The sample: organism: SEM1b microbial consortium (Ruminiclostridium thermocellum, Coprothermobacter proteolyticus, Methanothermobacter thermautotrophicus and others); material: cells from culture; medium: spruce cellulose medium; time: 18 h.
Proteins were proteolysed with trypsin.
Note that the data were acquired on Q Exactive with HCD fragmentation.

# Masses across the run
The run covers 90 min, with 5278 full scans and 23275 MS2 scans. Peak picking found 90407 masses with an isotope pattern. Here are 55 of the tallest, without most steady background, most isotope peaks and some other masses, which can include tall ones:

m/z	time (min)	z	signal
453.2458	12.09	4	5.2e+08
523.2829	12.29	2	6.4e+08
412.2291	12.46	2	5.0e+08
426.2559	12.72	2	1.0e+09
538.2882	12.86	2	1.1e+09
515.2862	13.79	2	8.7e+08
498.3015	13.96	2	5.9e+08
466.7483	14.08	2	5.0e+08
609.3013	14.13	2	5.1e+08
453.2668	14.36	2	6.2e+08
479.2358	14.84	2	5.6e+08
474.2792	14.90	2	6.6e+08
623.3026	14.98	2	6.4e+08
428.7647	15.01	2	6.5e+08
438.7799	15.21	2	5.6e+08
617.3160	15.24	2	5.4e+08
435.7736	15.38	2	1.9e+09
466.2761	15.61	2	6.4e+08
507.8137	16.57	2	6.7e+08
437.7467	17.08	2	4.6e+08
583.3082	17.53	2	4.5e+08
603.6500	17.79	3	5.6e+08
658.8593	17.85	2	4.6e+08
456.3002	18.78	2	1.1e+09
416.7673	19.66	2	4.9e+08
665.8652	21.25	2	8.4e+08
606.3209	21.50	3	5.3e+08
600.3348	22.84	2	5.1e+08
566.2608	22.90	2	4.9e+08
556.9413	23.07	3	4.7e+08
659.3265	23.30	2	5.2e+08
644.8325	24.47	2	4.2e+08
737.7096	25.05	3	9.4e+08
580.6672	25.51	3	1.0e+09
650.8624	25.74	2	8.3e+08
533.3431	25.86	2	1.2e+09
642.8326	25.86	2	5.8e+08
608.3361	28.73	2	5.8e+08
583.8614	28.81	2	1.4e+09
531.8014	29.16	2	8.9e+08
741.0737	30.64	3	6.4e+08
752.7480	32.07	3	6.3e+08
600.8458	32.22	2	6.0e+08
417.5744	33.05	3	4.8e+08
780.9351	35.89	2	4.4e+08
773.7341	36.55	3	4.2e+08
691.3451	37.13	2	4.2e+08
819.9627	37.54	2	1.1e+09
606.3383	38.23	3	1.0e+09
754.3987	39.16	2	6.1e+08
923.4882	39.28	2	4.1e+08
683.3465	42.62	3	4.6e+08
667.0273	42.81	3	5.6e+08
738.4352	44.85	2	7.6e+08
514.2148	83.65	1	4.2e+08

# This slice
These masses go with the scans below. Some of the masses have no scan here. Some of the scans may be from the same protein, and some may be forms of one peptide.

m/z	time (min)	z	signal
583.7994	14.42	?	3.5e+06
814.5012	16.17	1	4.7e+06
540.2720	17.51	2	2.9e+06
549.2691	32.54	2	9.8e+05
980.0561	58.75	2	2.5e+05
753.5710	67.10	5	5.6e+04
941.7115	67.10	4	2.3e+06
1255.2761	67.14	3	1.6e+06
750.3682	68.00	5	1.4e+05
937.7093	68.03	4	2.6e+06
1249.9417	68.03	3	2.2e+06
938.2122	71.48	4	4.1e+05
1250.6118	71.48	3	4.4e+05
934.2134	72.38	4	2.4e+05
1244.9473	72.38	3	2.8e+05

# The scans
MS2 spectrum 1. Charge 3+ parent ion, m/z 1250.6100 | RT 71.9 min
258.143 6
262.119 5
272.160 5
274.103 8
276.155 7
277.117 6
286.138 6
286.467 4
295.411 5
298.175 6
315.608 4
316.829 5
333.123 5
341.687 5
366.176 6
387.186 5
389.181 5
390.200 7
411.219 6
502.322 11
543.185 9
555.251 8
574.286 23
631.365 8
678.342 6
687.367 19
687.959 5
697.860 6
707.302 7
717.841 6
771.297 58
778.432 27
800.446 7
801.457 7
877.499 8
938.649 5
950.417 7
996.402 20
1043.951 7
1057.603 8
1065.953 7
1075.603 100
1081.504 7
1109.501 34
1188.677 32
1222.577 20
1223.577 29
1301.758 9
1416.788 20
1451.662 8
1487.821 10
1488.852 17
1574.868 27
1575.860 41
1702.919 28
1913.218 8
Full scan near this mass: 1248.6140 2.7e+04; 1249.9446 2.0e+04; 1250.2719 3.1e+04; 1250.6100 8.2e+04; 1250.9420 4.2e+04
Identified fragments:
- y2 +EK, 276.155
- y4 +IL, 502.322
- y5 +E, 631.365
- y6 +F, 778.432
- y7 +V, 877.499
- y9 +PT, 1075.603
- y10 +L, 1188.677
- y11 +I, 1301.758
- y12 +D, 1416.788
- y13 +A, 1487.821
- y14 +S, 1574.868
- y16 +GA, 1702.919
- b4, 543.185
- b6 +LD, 771.297
- b9 +PGA, 996.402
- b10 +L, 1109.501
- b10++, 555.251
- b11 +L, 1222.577
- b14 +GTA, 1451.662
- y2-H2O, 258.143
- y9-H2O, 1057.603
- b6-CH4SO, 707.302
- int NF, 262.119
- int LGT, 272.160
- int ADS, 274.103
- int FE, 277.117
- int PTV, 298.175
- int SMN, 333.123
- int HLD, 366.176
- int SADI, 387.186
- int FEI, 390.200
- int PTVFE, 574.286
- int PTVFEI, 687.367
- b11 M+1, 1223.577
- y14 M+1, 1575.860
Assignment: M(+15.99)EEHLDPGALLGTADSMNFGASADILPTVFEILEK isolated at M+2
Reliability: more likely than not, 80%
Alternatives: M(+15.99)EEHLDPGALLGTADSMN(+0.98)FGASADILPTVFEILEK isolated at M+1 (less likely, 10%)
The extra dalton could be deamidation or an isotope peak.
Source protein: 5,10-methenyltetrahydromethanopterin hydrogenase (hmd, O27211, Methanothermobacter thermautotrophicus)

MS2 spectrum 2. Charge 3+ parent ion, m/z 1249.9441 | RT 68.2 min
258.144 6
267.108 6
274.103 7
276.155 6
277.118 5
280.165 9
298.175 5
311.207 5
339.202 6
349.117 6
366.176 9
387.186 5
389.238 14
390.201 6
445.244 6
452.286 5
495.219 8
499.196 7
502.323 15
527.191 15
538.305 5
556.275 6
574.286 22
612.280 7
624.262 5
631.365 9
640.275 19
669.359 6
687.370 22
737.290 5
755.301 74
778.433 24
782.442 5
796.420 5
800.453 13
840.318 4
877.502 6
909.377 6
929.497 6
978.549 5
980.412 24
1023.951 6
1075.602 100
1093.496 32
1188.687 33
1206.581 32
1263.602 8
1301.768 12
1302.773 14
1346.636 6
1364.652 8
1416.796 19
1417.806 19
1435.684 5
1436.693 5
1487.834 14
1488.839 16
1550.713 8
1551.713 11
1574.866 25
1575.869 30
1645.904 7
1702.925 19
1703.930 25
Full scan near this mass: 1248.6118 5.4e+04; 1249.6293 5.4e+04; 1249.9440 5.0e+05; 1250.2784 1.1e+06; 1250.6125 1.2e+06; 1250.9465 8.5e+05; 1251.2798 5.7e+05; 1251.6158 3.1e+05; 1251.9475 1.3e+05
Identified fragments:
- y2 +EK, 276.155
- y3 +L, 389.238
- y4 +I, 502.323
- y5 +E, 631.365
- y6 +F, 778.433
- y7 +V, 877.502
- y8 +T, 978.549
- y9 +P, 1075.602
- y9++, 538.305
- y10 +L, 1188.687
- y11 +I, 1301.768
- y12 +D, 1416.796
- y13 +A, 1487.834
- y14 +S, 1574.866
- y15 +A, 1645.904
- y16 +G, 1702.925
- b4, 527.191
- b5 +L, 640.275
- b6 +D, 755.301
- b8 +PG, 909.377
- b9 +A, 980.412
- b10 +L, 1093.496
- b11 +L, 1206.581
- b12 +G, 1263.602
- b13 +T, 1364.652
- b14 +A, 1435.684
- b15 +D, 1550.713
- y2-H2O, 258.144
- b6-H2O, 737.290
- b13-H2O, 1346.636
- a4, 499.196
- a5, 612.280
- int EH, 267.108
- int ADS, 274.103
- int FE, 277.118
- int PTV-H2O, 280.165
- int PTV, 298.175
- int PGAL, 339.202
- int SM(+15.99)N, 349.117
- int HLD, 366.176
- int SADI, 387.186
- int FEI, 390.201
- int PTVF, 445.244
- int PGALL, 452.286
- int EHLD, 495.219
- int PTVFE, 574.286
- int PTVFEI, 687.370
- y11 M+1, 1302.773
- y12 M+1, 1417.806
- b14 M+1, 1436.693
- y13 M+1, 1488.839
- b15 M+1, 1551.713
- y14 M+1, 1575.869
- y16 M+1, 1703.930
Assignment: MEEHLDPGALLGTADSM(+15.99)NFGASADILPTVFEILEK
Reliability: almost certain, 99%
Source protein: 5,10-methenyltetrahydromethanopterin hydrogenase (hmd, O27211, Methanothermobacter thermautotrophicus)

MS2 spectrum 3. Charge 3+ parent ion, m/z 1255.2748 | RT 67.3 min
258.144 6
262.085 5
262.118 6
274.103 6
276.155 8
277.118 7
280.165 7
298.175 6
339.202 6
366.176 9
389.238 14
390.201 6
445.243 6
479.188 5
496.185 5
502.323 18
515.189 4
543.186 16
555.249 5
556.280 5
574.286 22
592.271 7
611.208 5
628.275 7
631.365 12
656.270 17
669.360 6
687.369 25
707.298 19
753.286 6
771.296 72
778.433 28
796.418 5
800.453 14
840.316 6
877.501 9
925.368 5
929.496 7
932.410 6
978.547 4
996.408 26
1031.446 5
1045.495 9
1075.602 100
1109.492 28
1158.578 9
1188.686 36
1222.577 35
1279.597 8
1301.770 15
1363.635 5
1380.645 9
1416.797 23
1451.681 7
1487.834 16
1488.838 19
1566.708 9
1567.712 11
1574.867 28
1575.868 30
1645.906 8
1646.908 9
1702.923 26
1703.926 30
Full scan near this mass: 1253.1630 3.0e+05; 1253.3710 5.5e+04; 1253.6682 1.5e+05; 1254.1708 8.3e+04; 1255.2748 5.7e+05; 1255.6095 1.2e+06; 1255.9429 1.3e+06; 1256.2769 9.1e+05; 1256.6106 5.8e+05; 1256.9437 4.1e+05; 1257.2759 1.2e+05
Against scan 2, the neutral mass is about 15.99 Da heavier. Recurring here: that scan's y9, y10, y11, y12, y13, y14, y15 and y16. Moved by the same mass: that scan's b4 to 543.186, b5 to 656.270, b6 to 771.296, b8 to 925.368, b9 to 996.408.
Identified fragments:
- y2 +EK, 276.155
- y3 +L, 389.238
- y4 +I, 502.323
- y5 +E, 631.365
- y6 +F, 778.433
- y7 +V, 877.501
- y8 +T, 978.547
- y9 +P, 1075.602
- y10 +L, 1188.686
- y11 +I, 1301.770
- y12 +D, 1416.797
- y13 +A, 1487.834
- y14 +S, 1574.867
- y15 +A, 1645.906
- y16 +G, 1702.923
- b4, 543.186
- b5 +L, 656.270
- b6 +D, 771.296
- b8 +PG, 925.368
- b9 +A, 996.408
- b10 +L, 1109.492
- b10++, 555.249
- b11 +L, 1222.577
- b12 +G, 1279.597
- b13 +T, 1380.645
- b14 +A, 1451.681
- b15 +D, 1566.708
- b19++, 1031.446
- y2-H2O, 258.144
- b4-CH4SO, 479.188
- b5-CH4SO, 592.271
- b6-CH4SO, 707.298
- b6-H2O, 753.286
- b9-CH4SO, 932.410
- b10-CH4SO, 1045.495
- b11-CH4SO, 1158.578
- a4, 515.189
- a5, 628.275
- int M(+15.99)N, 262.085
- int NF, 262.118
- int ADS, 274.103
- int FE, 277.118
- int PTV-H2O, 280.165
- int PTV, 298.175
- int PGAL, 339.202
- int HLD, 366.176
- int FEI, 390.201
- int PTVF, 445.243
- int SM(+15.99)NF, 496.185
- int PTVFE, 574.286
- int PTVFEI, 687.369
- y13 M+1, 1488.838
- b15 M+1, 1567.712
- y14 M+1, 1575.868
- y15 M+1, 1646.908
- y16 M+1, 1703.926
Assignment: M(+15.99)EEHLDPGALLGTADSM(+15.99)NFGASADILPTVFEILEK
Reliability: almost certain, 99%
Source protein: 5,10-methenyltetrahydromethanopterin hydrogenase (hmd, O27211, Methanothermobacter thermautotrophicus)

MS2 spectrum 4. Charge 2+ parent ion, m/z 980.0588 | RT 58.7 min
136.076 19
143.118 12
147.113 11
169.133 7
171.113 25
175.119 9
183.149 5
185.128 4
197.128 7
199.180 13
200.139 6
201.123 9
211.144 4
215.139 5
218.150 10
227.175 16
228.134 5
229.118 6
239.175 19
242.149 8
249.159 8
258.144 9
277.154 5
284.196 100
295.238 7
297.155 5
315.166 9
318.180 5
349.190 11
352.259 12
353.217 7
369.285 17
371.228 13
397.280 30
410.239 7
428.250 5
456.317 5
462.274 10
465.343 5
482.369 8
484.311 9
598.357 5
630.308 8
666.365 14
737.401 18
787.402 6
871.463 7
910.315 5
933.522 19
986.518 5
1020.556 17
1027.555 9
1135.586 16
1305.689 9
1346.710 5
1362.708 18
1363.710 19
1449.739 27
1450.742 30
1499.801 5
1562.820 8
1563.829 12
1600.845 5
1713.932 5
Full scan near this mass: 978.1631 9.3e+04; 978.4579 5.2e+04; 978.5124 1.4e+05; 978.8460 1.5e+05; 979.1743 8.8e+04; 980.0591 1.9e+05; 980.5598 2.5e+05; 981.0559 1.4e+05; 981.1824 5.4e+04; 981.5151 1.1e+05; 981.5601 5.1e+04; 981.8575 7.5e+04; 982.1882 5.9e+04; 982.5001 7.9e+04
Identified fragments:
- y1 +K, 147.113
- y2 +A, 218.150
- y3 +M, 349.190
- y4 +L, 462.274
- y6 +GF, 666.365
- y7 +A, 737.401
- y9 +PV, 933.522
- y10 +S, 1020.556
- y11 +D, 1135.586
- y13 +GI, 1305.689
- y14 +G, 1362.708
- y15 +S, 1449.739
- y16 +L, 1562.820
- b2 +GL, 171.113
- b3 +L, 284.196
- b4 +L, 397.280
- y2-H2O, 200.139
- y2-NH3, 201.123
- a2, 143.118
- a4, 369.285
- int PV-CO, 169.133
- int PV, 197.128
- int LL-CO, 199.180
- int LL, 227.175
- int GGI, 228.134
- int ID, 229.118
- int LSG, 258.144
- int LSGG, 315.166
- int GFL, 318.180
- int LLSG, 371.228
- y14 M+1, 1363.710
- y15 M+1, 1450.742
- y16 M+1, 1563.829
Assignment: GLLLLSGGIDSPVAGFLMAK
Reliability: highly likely, 90%
Source protein: Probable tRNA sulfurtransferase (thiI, A0A1H2U0J2, Tepidimicrobium xylanilyticum)

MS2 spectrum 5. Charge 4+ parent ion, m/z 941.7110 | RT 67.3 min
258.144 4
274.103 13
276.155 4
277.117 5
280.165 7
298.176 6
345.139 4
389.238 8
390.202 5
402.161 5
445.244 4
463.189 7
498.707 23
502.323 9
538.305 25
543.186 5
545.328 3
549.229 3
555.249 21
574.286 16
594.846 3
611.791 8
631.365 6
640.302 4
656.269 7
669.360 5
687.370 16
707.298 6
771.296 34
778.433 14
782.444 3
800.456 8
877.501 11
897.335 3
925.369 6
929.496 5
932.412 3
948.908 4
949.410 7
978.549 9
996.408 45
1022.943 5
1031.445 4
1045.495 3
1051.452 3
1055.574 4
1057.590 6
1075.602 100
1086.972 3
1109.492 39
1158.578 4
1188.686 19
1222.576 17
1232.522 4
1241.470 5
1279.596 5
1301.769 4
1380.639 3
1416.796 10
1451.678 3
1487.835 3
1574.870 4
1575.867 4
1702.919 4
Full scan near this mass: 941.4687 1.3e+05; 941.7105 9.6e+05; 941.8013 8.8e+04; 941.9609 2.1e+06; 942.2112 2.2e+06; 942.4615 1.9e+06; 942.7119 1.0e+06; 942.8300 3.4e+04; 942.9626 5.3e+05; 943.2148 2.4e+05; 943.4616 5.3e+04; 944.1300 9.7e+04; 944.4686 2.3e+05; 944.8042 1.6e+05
Same neutral mass as scan 3, at another charge and at about the same time. The peaks in common include that scan's y8, y9, y10, y11, y12, y13, y14 and y16.
Identified fragments:
- y2 +EK, 276.155
- y3 +L, 389.238
- y4 +I, 502.323
- y5 +E, 631.365
- y6 +F, 778.433
- y7 +V, 877.501
- y8 +T, 978.549
- y9 +P, 1075.602
- y9++, 538.305
- y10 +L, 1188.686
- y10++, 594.846
- y11 +I, 1301.769
- y12 +D, 1416.796
- y13 +A, 1487.835
- y14 +S, 1574.870
- y16 +GA, 1702.919
- b4, 543.186
- b5 +L, 656.269
- b6 +D, 771.296
- b8 +PG, 925.369
- b8++, 463.189
- b9 +A, 996.408
- b9++, 498.707
- b10 +L, 1109.492
- b10++, 555.249
- b11 +L, 1222.576
- b11++, 611.791
- b12 +G, 1279.596
- b12++, 640.302
- b13 +T, 1380.639
- b14 +A, 1451.678
- b19++, 1031.445
- y2-H2O, 258.144
- y9-H2O, 1057.590
- b6-CH4SO, 707.298
- b9-CH4SO, 932.412
- b10-CH4SO, 1045.495
- b11-CH4SO, 1158.578
- b18-H2O++, 948.908
- b19-NH3++, 1022.943
- b20-NH3++, 1051.452
- b21-NH3++, 1086.972
- int ADS, 274.103
- int FE, 277.117
- int PTV-H2O, 280.165
- int PTV, 298.176
- int GTAD, 345.139
- int FEI, 390.202
- int PTVF, 445.244
- int PTVFE, 574.286
- int PTVFEI, 687.370
- b18-H2O++ M+1, 949.410
- y14 M+1, 1575.867
Assignment: M(+15.99)EEHLDPGALLGTADSM(+15.99)NFGASADILPTVFEILEK
Reliability: almost certain, 99%
Source protein: 5,10-methenyltetrahydromethanopterin hydrogenase (hmd, O27211, Methanothermobacter thermautotrophicus)

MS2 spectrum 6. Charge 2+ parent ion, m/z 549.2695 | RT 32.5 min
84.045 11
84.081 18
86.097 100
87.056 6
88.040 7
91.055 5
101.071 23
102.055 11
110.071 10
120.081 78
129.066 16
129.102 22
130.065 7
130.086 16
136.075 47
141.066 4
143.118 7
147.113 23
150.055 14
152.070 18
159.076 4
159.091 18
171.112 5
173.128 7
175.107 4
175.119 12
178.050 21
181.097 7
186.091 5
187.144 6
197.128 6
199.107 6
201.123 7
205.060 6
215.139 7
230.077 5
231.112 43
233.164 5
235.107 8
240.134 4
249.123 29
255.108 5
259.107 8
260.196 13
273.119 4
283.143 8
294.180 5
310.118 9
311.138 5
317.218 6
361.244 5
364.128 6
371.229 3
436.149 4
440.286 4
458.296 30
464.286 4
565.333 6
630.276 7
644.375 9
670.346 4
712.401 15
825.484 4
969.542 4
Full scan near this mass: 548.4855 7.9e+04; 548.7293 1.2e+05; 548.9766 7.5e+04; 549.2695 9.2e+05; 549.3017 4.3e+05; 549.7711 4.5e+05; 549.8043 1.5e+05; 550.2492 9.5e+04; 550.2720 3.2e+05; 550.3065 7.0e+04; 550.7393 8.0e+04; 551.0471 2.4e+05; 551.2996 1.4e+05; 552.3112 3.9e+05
Identified fragments: nothing assigned
Assignment: not identified

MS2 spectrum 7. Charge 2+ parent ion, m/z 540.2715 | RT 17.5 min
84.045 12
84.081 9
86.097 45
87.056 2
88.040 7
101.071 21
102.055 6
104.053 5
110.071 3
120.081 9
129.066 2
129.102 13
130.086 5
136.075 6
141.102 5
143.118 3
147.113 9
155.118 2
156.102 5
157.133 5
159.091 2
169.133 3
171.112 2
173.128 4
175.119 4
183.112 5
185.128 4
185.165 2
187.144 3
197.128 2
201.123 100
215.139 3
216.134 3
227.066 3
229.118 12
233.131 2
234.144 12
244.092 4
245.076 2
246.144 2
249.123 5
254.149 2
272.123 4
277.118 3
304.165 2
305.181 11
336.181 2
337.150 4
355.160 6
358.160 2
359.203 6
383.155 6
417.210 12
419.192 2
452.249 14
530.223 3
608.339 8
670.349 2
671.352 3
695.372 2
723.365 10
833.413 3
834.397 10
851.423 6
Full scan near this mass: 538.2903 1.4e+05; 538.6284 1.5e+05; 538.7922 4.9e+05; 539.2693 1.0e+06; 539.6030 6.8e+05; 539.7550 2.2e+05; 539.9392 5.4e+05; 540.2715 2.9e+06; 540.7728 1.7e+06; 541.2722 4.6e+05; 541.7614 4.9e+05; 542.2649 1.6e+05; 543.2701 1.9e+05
Identified fragments:
- y1 +K, 147.113
- y2 +S, 234.144
- y3 +A, 305.181
- y4 +F, 452.249
- y6 +GV, 608.339
- y7 +D, 723.365
- y8 +Q, 851.423
- b2 +DI, 229.118
- y1-H2O, 129.102
- y1-NH3, 130.086
- y2-H2O, 216.134
- y8-H2O, 833.413
- y8-NH3, 834.397
- y8-H2O++, 417.210
- a1, 88.040
- a2, 201.123
- int QD, 244.092
- int DGV, 272.123
- int GVF, 304.165
- int DGVF, 419.192
- Imm-Q-NH3, 84.045
- Imm-K-NH3, 84.081
- Imm-L/I, 86.097
- Imm-Q, 101.071
- Imm-F, 120.081
Assignment: DIQDGVFASK
Reliability: almost certain, 99%
Source protein: Ketol-acid reductoisomerase (NADP(+)) (ilvC, A3DIE1, Acetivibrio thermocellus)

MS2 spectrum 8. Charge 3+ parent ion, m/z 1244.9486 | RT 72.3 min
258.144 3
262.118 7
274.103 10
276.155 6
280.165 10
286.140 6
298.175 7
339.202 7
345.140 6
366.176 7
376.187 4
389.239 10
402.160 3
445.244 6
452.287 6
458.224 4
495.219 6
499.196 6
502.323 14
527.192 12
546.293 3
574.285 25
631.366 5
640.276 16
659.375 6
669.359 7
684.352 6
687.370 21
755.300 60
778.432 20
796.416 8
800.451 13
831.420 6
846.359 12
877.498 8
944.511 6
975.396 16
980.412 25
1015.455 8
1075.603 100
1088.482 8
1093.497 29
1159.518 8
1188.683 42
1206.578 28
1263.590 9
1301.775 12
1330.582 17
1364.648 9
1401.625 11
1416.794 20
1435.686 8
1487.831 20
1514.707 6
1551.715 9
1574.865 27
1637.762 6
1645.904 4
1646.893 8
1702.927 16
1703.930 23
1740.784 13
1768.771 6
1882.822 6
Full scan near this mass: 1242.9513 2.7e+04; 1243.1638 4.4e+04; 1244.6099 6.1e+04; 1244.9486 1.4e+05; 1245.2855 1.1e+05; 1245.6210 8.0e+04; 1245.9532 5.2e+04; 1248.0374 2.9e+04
Identified fragments:
- y2 +EK, 276.155
- y3 +L, 389.239
- y4 +I, 502.323
- y5 +E, 631.366
- y6 +F, 778.432
- y7 +V, 877.498
- y9 +PT, 1075.603
- y10 +L, 1188.683
- y11 +I, 1301.775
- y12 +D, 1416.794
- y13 +A, 1487.831
- y14 +S, 1574.865
- y15 +A, 1645.904
- y16 +G, 1702.927
- b4, 527.192
- b5 +L, 640.276
- b6 +D, 755.300
- b9 +PGA, 980.412
- b10 +L, 1093.497
- b11 +L, 1206.578
- b12 +G, 1263.590
- b13 +T, 1364.648
- b14 +A, 1435.686
- b17 +DSM, 1768.771
- b18 +N, 1882.822
- b19++ +F, 1015.455
- y2-H2O, 258.144
- a4, 499.196
- a17, 1740.784
- int NF, 262.118
- int ADS, 274.103
- int PTV-H2O, 280.165
- int PTV, 298.175
- int PGAL, 339.202
- int GTAD, 345.140
- int HLD, 366.176
- int VFE, 376.187
- int PTVF, 445.244
- int PGALL, 452.287
- int EHLD, 495.219
- int PTVFE, 574.285
- int PTVFEI, 687.370
- y16 M+1, 1703.930
Assignment: MEEHLDPGALLGTADSMNFGASADILPTVFEILEK isolated at M+1
Reliability: almost certain, 99%
Source protein: 5,10-methenyltetrahydromethanopterin hydrogenase (hmd, O27211, Methanothermobacter thermautotrophicus)

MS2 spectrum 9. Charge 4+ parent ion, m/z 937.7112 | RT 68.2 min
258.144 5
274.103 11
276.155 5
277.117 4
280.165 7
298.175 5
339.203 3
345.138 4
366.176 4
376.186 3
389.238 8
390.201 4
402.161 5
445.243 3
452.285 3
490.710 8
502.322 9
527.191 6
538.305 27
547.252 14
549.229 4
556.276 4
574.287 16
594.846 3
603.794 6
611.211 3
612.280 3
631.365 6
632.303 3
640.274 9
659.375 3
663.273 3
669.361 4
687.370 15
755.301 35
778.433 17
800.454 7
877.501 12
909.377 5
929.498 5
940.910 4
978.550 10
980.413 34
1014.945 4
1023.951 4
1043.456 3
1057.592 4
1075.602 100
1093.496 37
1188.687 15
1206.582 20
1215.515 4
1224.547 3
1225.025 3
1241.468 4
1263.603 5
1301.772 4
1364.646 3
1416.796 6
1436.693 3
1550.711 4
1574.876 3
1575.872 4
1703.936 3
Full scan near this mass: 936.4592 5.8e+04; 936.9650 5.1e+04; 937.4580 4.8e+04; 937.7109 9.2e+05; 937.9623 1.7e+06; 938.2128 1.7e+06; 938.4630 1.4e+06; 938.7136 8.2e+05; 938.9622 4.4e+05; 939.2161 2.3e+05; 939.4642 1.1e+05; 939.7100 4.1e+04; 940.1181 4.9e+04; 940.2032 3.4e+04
Same neutral mass as scan 2, in a different charge state and at about the same time. Recurring here: scan 2's y7, y8, y9, y9++, y10, y11, y12 and y14.
Identified fragments:
- y2 +EK, 276.155
- y3 +L, 389.238
- y4 +I, 502.322
- y5 +E, 631.365
- y6 +F, 778.433
- y7 +V, 877.501
- y8 +T, 978.550
- y9 +P, 1075.602
- y9++, 538.305
- y10 +L, 1188.687
- y10++, 594.846
- y11 +I, 1301.772
- y12 +D, 1416.796
- y14 +SA, 1574.876
- b4, 527.191
- b5 +L, 640.274
- b6 +D, 755.301
- b8 +PG, 909.377
- b9 +A, 980.413
- b9++, 490.710
- b10 +L, 1093.496
- b10++, 547.252
- b11 +L, 1206.582
- b11++, 603.794
- b12 +G, 1263.603
- b12++, 632.303
- b13 +T, 1364.646
- b15 +AD, 1550.711
- y2-H2O, 258.144
- y9-H2O, 1057.592
- b18-H2O++, 940.910
- b19-NH3++, 1014.945
- b20-NH3++, 1043.456
- b24-NH3++, 1215.515
- a5, 612.280
- int ADS, 274.103
- int FE, 277.117
- int PTV-H2O, 280.165
- int PTV, 298.175
- int PGAL, 339.203
- int GTAD, 345.138
- int HLD, 366.176
- int VFE, 376.186
- int FEI, 390.201
- int PTVF, 445.243
- int PGALL, 452.285
- int PTVFE, 574.287
- int PTVFEI, 687.370
- y14 M+1, 1575.872
Assignment: MEEHLDPGALLGTADSM(+15.99)NFGASADILPTVFEILEK
Reliability: almost certain, 99%
Source protein: 5,10-methenyltetrahydromethanopterin hydrogenase (hmd, O27211, Methanothermobacter thermautotrophicus)

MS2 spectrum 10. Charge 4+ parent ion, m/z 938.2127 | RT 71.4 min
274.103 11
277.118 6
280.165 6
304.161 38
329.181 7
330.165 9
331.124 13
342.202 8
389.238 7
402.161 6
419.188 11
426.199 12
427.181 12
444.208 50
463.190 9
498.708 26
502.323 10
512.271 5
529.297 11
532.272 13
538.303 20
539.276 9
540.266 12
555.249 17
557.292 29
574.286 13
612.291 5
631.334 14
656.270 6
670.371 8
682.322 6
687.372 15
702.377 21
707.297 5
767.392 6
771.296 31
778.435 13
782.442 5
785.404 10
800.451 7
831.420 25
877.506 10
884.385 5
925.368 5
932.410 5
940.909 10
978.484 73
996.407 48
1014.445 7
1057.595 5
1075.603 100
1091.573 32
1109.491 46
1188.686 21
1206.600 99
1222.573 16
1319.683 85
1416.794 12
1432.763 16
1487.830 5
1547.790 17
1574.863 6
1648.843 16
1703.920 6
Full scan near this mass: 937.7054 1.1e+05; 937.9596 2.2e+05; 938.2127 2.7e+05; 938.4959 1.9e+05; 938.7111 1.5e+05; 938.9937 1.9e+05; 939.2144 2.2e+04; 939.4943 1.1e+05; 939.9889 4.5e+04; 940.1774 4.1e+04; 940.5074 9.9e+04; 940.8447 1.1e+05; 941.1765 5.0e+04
Identified fragments:
- y3 +LEK, 389.238
- y4 +I, 502.323
- y6 +FE, 778.435
- y7 +V, 877.506
- y9 +PT, 1075.603
- y9++, 538.303
- y10 +L, 1188.686
- y12 +DI, 1416.794
- y13 +A, 1487.830
- y14 +S, 1574.863
- b5, 656.270
- b6 +D, 771.296
- b8 +PG, 925.368
- b8++, 463.190
- b9 +A, 996.407
- b9++, 498.708
- b10 +L, 1109.491
- b10++, 555.249
- b11 +L, 1222.573
- y9-H2O, 1057.595
- y9-H2O++, 529.297
- b6-CH4SO, 707.297
- b9-CH4SO, 932.410
- b18-H2O++, 940.909
- b19-H2O++, 1014.445
- int ADS, 274.103
- int DIL, 342.202
- int PTVFE, 574.286
- int PTVFEI, 687.372
Assignment: M(+15.99)EEHLDPGALLGTADSMNFGASADILPTVFEILEK isolated at M+2
Reliability: more likely than not, 80%
Source protein: 5,10-methenyltetrahydromethanopterin hydrogenase (hmd, O27211, Methanothermobacter thermautotrophicus), if the peptide is right

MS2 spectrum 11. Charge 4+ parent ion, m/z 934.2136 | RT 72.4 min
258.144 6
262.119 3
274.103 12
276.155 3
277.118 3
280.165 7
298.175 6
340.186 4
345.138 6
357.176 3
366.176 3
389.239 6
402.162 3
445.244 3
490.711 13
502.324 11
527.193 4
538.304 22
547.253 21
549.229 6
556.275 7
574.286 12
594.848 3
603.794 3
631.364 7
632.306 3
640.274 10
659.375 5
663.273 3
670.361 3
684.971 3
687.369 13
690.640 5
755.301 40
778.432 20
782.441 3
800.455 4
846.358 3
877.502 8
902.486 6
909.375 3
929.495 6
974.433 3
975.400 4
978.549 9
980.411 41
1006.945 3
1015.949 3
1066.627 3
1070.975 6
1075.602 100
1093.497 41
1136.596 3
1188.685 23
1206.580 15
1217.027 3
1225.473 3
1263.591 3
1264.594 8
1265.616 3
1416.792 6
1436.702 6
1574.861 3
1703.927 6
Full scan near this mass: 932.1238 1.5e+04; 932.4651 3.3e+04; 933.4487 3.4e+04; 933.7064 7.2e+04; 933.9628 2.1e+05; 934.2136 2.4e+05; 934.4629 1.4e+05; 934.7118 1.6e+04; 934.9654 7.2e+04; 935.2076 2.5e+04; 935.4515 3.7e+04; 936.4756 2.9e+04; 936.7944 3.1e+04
Identified fragments:
- y2 +EK, 276.155
- y3 +L, 389.239
- y4 +I, 502.324
- y5 +E, 631.364
- y6 +F, 778.432
- y7 +V, 877.502
- y8 +T, 978.549
- y9 +P, 1075.602
- y9++, 538.304
- y10 +L, 1188.685
- y10++, 594.848
- y12 +DI, 1416.792
- y14 +SA, 1574.861
- b4, 527.193
- b5 +L, 640.274
- b6 +D, 755.301
- b8 +PG, 909.375
- b9 +A, 980.411
- b9++, 490.711
- b10 +L, 1093.497
- b10++, 547.253
- b11 +L, 1206.580
- b11++, 603.794
- b12 +G, 1263.591
- b12++, 632.306
- y2-H2O, 258.144
- b19-NH3++, 1006.945
- b21-NH3++, 1070.975
- int NF, 262.119
- int ADS, 274.103
- int FE, 277.118
- int PTV-H2O, 280.165
- int PTV, 298.175
- int GTAD, 345.138
- int HLD, 366.176
- int PTVF, 445.244
- int PTVFE, 574.286
- int PTVFEI, 687.369
- b12 M+1, 1264.594
Assignment: MEEHLDPGALLGTADSMNFGASADILPTVFEILEK isolated at M+2
Reliability: highly likely, 90%
Alternatives: MEEHLDPGALLGTADSMN(+0.98)FGASADILPTVFEILEK isolated at M+1 (less likely, 5%)
The extra dalton could be deamidation or an isotope peak.
Source protein: 5,10-methenyltetrahydromethanopterin hydrogenase (hmd, O27211, Methanothermobacter thermautotrophicus)

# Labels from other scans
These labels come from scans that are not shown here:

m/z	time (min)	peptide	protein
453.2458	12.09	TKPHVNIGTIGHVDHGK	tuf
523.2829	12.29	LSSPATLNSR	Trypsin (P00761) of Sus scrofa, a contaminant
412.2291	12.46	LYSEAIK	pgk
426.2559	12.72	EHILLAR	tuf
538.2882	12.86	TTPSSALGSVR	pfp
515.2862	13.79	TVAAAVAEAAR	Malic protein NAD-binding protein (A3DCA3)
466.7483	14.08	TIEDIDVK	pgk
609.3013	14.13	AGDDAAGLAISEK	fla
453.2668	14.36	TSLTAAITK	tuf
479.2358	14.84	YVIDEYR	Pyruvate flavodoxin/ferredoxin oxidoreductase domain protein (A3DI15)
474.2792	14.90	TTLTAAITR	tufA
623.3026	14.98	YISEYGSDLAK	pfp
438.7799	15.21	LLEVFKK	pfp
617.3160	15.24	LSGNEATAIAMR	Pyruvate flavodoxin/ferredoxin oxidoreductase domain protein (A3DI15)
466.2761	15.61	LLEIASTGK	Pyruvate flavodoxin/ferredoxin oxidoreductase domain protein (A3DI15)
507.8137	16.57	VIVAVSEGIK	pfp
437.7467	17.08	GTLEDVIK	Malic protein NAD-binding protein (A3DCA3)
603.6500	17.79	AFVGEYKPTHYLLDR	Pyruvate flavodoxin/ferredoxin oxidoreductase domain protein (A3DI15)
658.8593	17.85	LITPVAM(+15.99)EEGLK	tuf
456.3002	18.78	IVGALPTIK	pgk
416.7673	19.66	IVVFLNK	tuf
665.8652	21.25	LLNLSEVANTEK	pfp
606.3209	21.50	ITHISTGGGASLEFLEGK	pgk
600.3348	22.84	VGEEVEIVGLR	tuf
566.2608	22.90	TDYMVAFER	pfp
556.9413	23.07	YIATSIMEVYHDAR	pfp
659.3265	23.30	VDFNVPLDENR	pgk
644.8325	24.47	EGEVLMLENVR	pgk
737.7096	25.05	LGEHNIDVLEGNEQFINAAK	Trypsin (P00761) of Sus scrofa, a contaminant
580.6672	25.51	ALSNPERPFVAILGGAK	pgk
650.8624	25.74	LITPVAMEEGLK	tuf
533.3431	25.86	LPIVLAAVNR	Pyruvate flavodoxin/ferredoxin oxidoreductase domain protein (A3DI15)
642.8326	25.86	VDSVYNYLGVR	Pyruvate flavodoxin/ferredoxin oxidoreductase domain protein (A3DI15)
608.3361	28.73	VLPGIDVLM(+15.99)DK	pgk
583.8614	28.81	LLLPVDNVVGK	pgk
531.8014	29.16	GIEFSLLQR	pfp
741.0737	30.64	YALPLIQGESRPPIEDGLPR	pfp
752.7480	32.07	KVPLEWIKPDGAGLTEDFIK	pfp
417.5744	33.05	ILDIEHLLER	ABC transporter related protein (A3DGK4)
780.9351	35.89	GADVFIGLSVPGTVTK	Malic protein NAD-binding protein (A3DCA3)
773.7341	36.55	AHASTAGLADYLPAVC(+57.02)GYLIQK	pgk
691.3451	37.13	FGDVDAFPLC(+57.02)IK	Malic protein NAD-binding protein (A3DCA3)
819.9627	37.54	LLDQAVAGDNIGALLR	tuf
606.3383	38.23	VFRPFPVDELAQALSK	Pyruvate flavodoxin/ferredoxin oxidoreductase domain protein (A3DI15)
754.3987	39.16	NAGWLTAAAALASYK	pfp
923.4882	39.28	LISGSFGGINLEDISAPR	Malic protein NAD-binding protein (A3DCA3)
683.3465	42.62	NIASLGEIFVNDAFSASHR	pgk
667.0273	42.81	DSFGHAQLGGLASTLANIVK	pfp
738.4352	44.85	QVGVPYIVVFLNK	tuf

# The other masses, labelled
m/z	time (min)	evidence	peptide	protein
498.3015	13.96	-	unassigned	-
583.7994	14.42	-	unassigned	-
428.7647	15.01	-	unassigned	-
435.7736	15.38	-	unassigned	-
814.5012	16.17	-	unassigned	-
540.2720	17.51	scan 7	DIQDGVFASK	ilvC
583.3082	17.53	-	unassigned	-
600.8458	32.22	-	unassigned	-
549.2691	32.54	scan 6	unassigned	-
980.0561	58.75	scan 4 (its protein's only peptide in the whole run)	GLLLLSGGIDSPVAGFLMAK	thiI (rests on one peptide)
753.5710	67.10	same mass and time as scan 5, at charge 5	M(+15.99)EEHLDPGALLGTADSM(+15.99)NFGASADILPTVFEILEK	hmd
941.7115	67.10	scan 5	M(+15.99)EEHLDPGALLGTADSM(+15.99)NFGASADILPTVFEILEK	hmd
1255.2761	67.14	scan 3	M(+15.99)EEHLDPGALLGTADSM(+15.99)NFGASADILPTVFEILEK	hmd
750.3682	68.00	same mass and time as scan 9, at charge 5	MEEHLDPGALLGTADSM(+15.99)NFGASADILPTVFEILEK	hmd
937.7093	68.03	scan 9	MEEHLDPGALLGTADSM(+15.99)NFGASADILPTVFEILEK	hmd
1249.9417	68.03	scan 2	MEEHLDPGALLGTADSM(+15.99)NFGASADILPTVFEILEK	hmd
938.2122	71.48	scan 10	M(+15.99)EEHLDPGALLGTADSMNFGASADILPTVFEILEK isolated at M+2 (uncertain)	hmd, if the peptide is right
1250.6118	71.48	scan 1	M(+15.99)EEHLDPGALLGTADSMNFGASADILPTVFEILEK isolated at M+2 (uncertain)	hmd
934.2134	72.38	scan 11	MEEHLDPGALLGTADSMNFGASADILPTVFEILEK isolated at M+2	hmd
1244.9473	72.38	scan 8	MEEHLDPGALLGTADSMNFGASADILPTVFEILEK isolated at M+1	hmd
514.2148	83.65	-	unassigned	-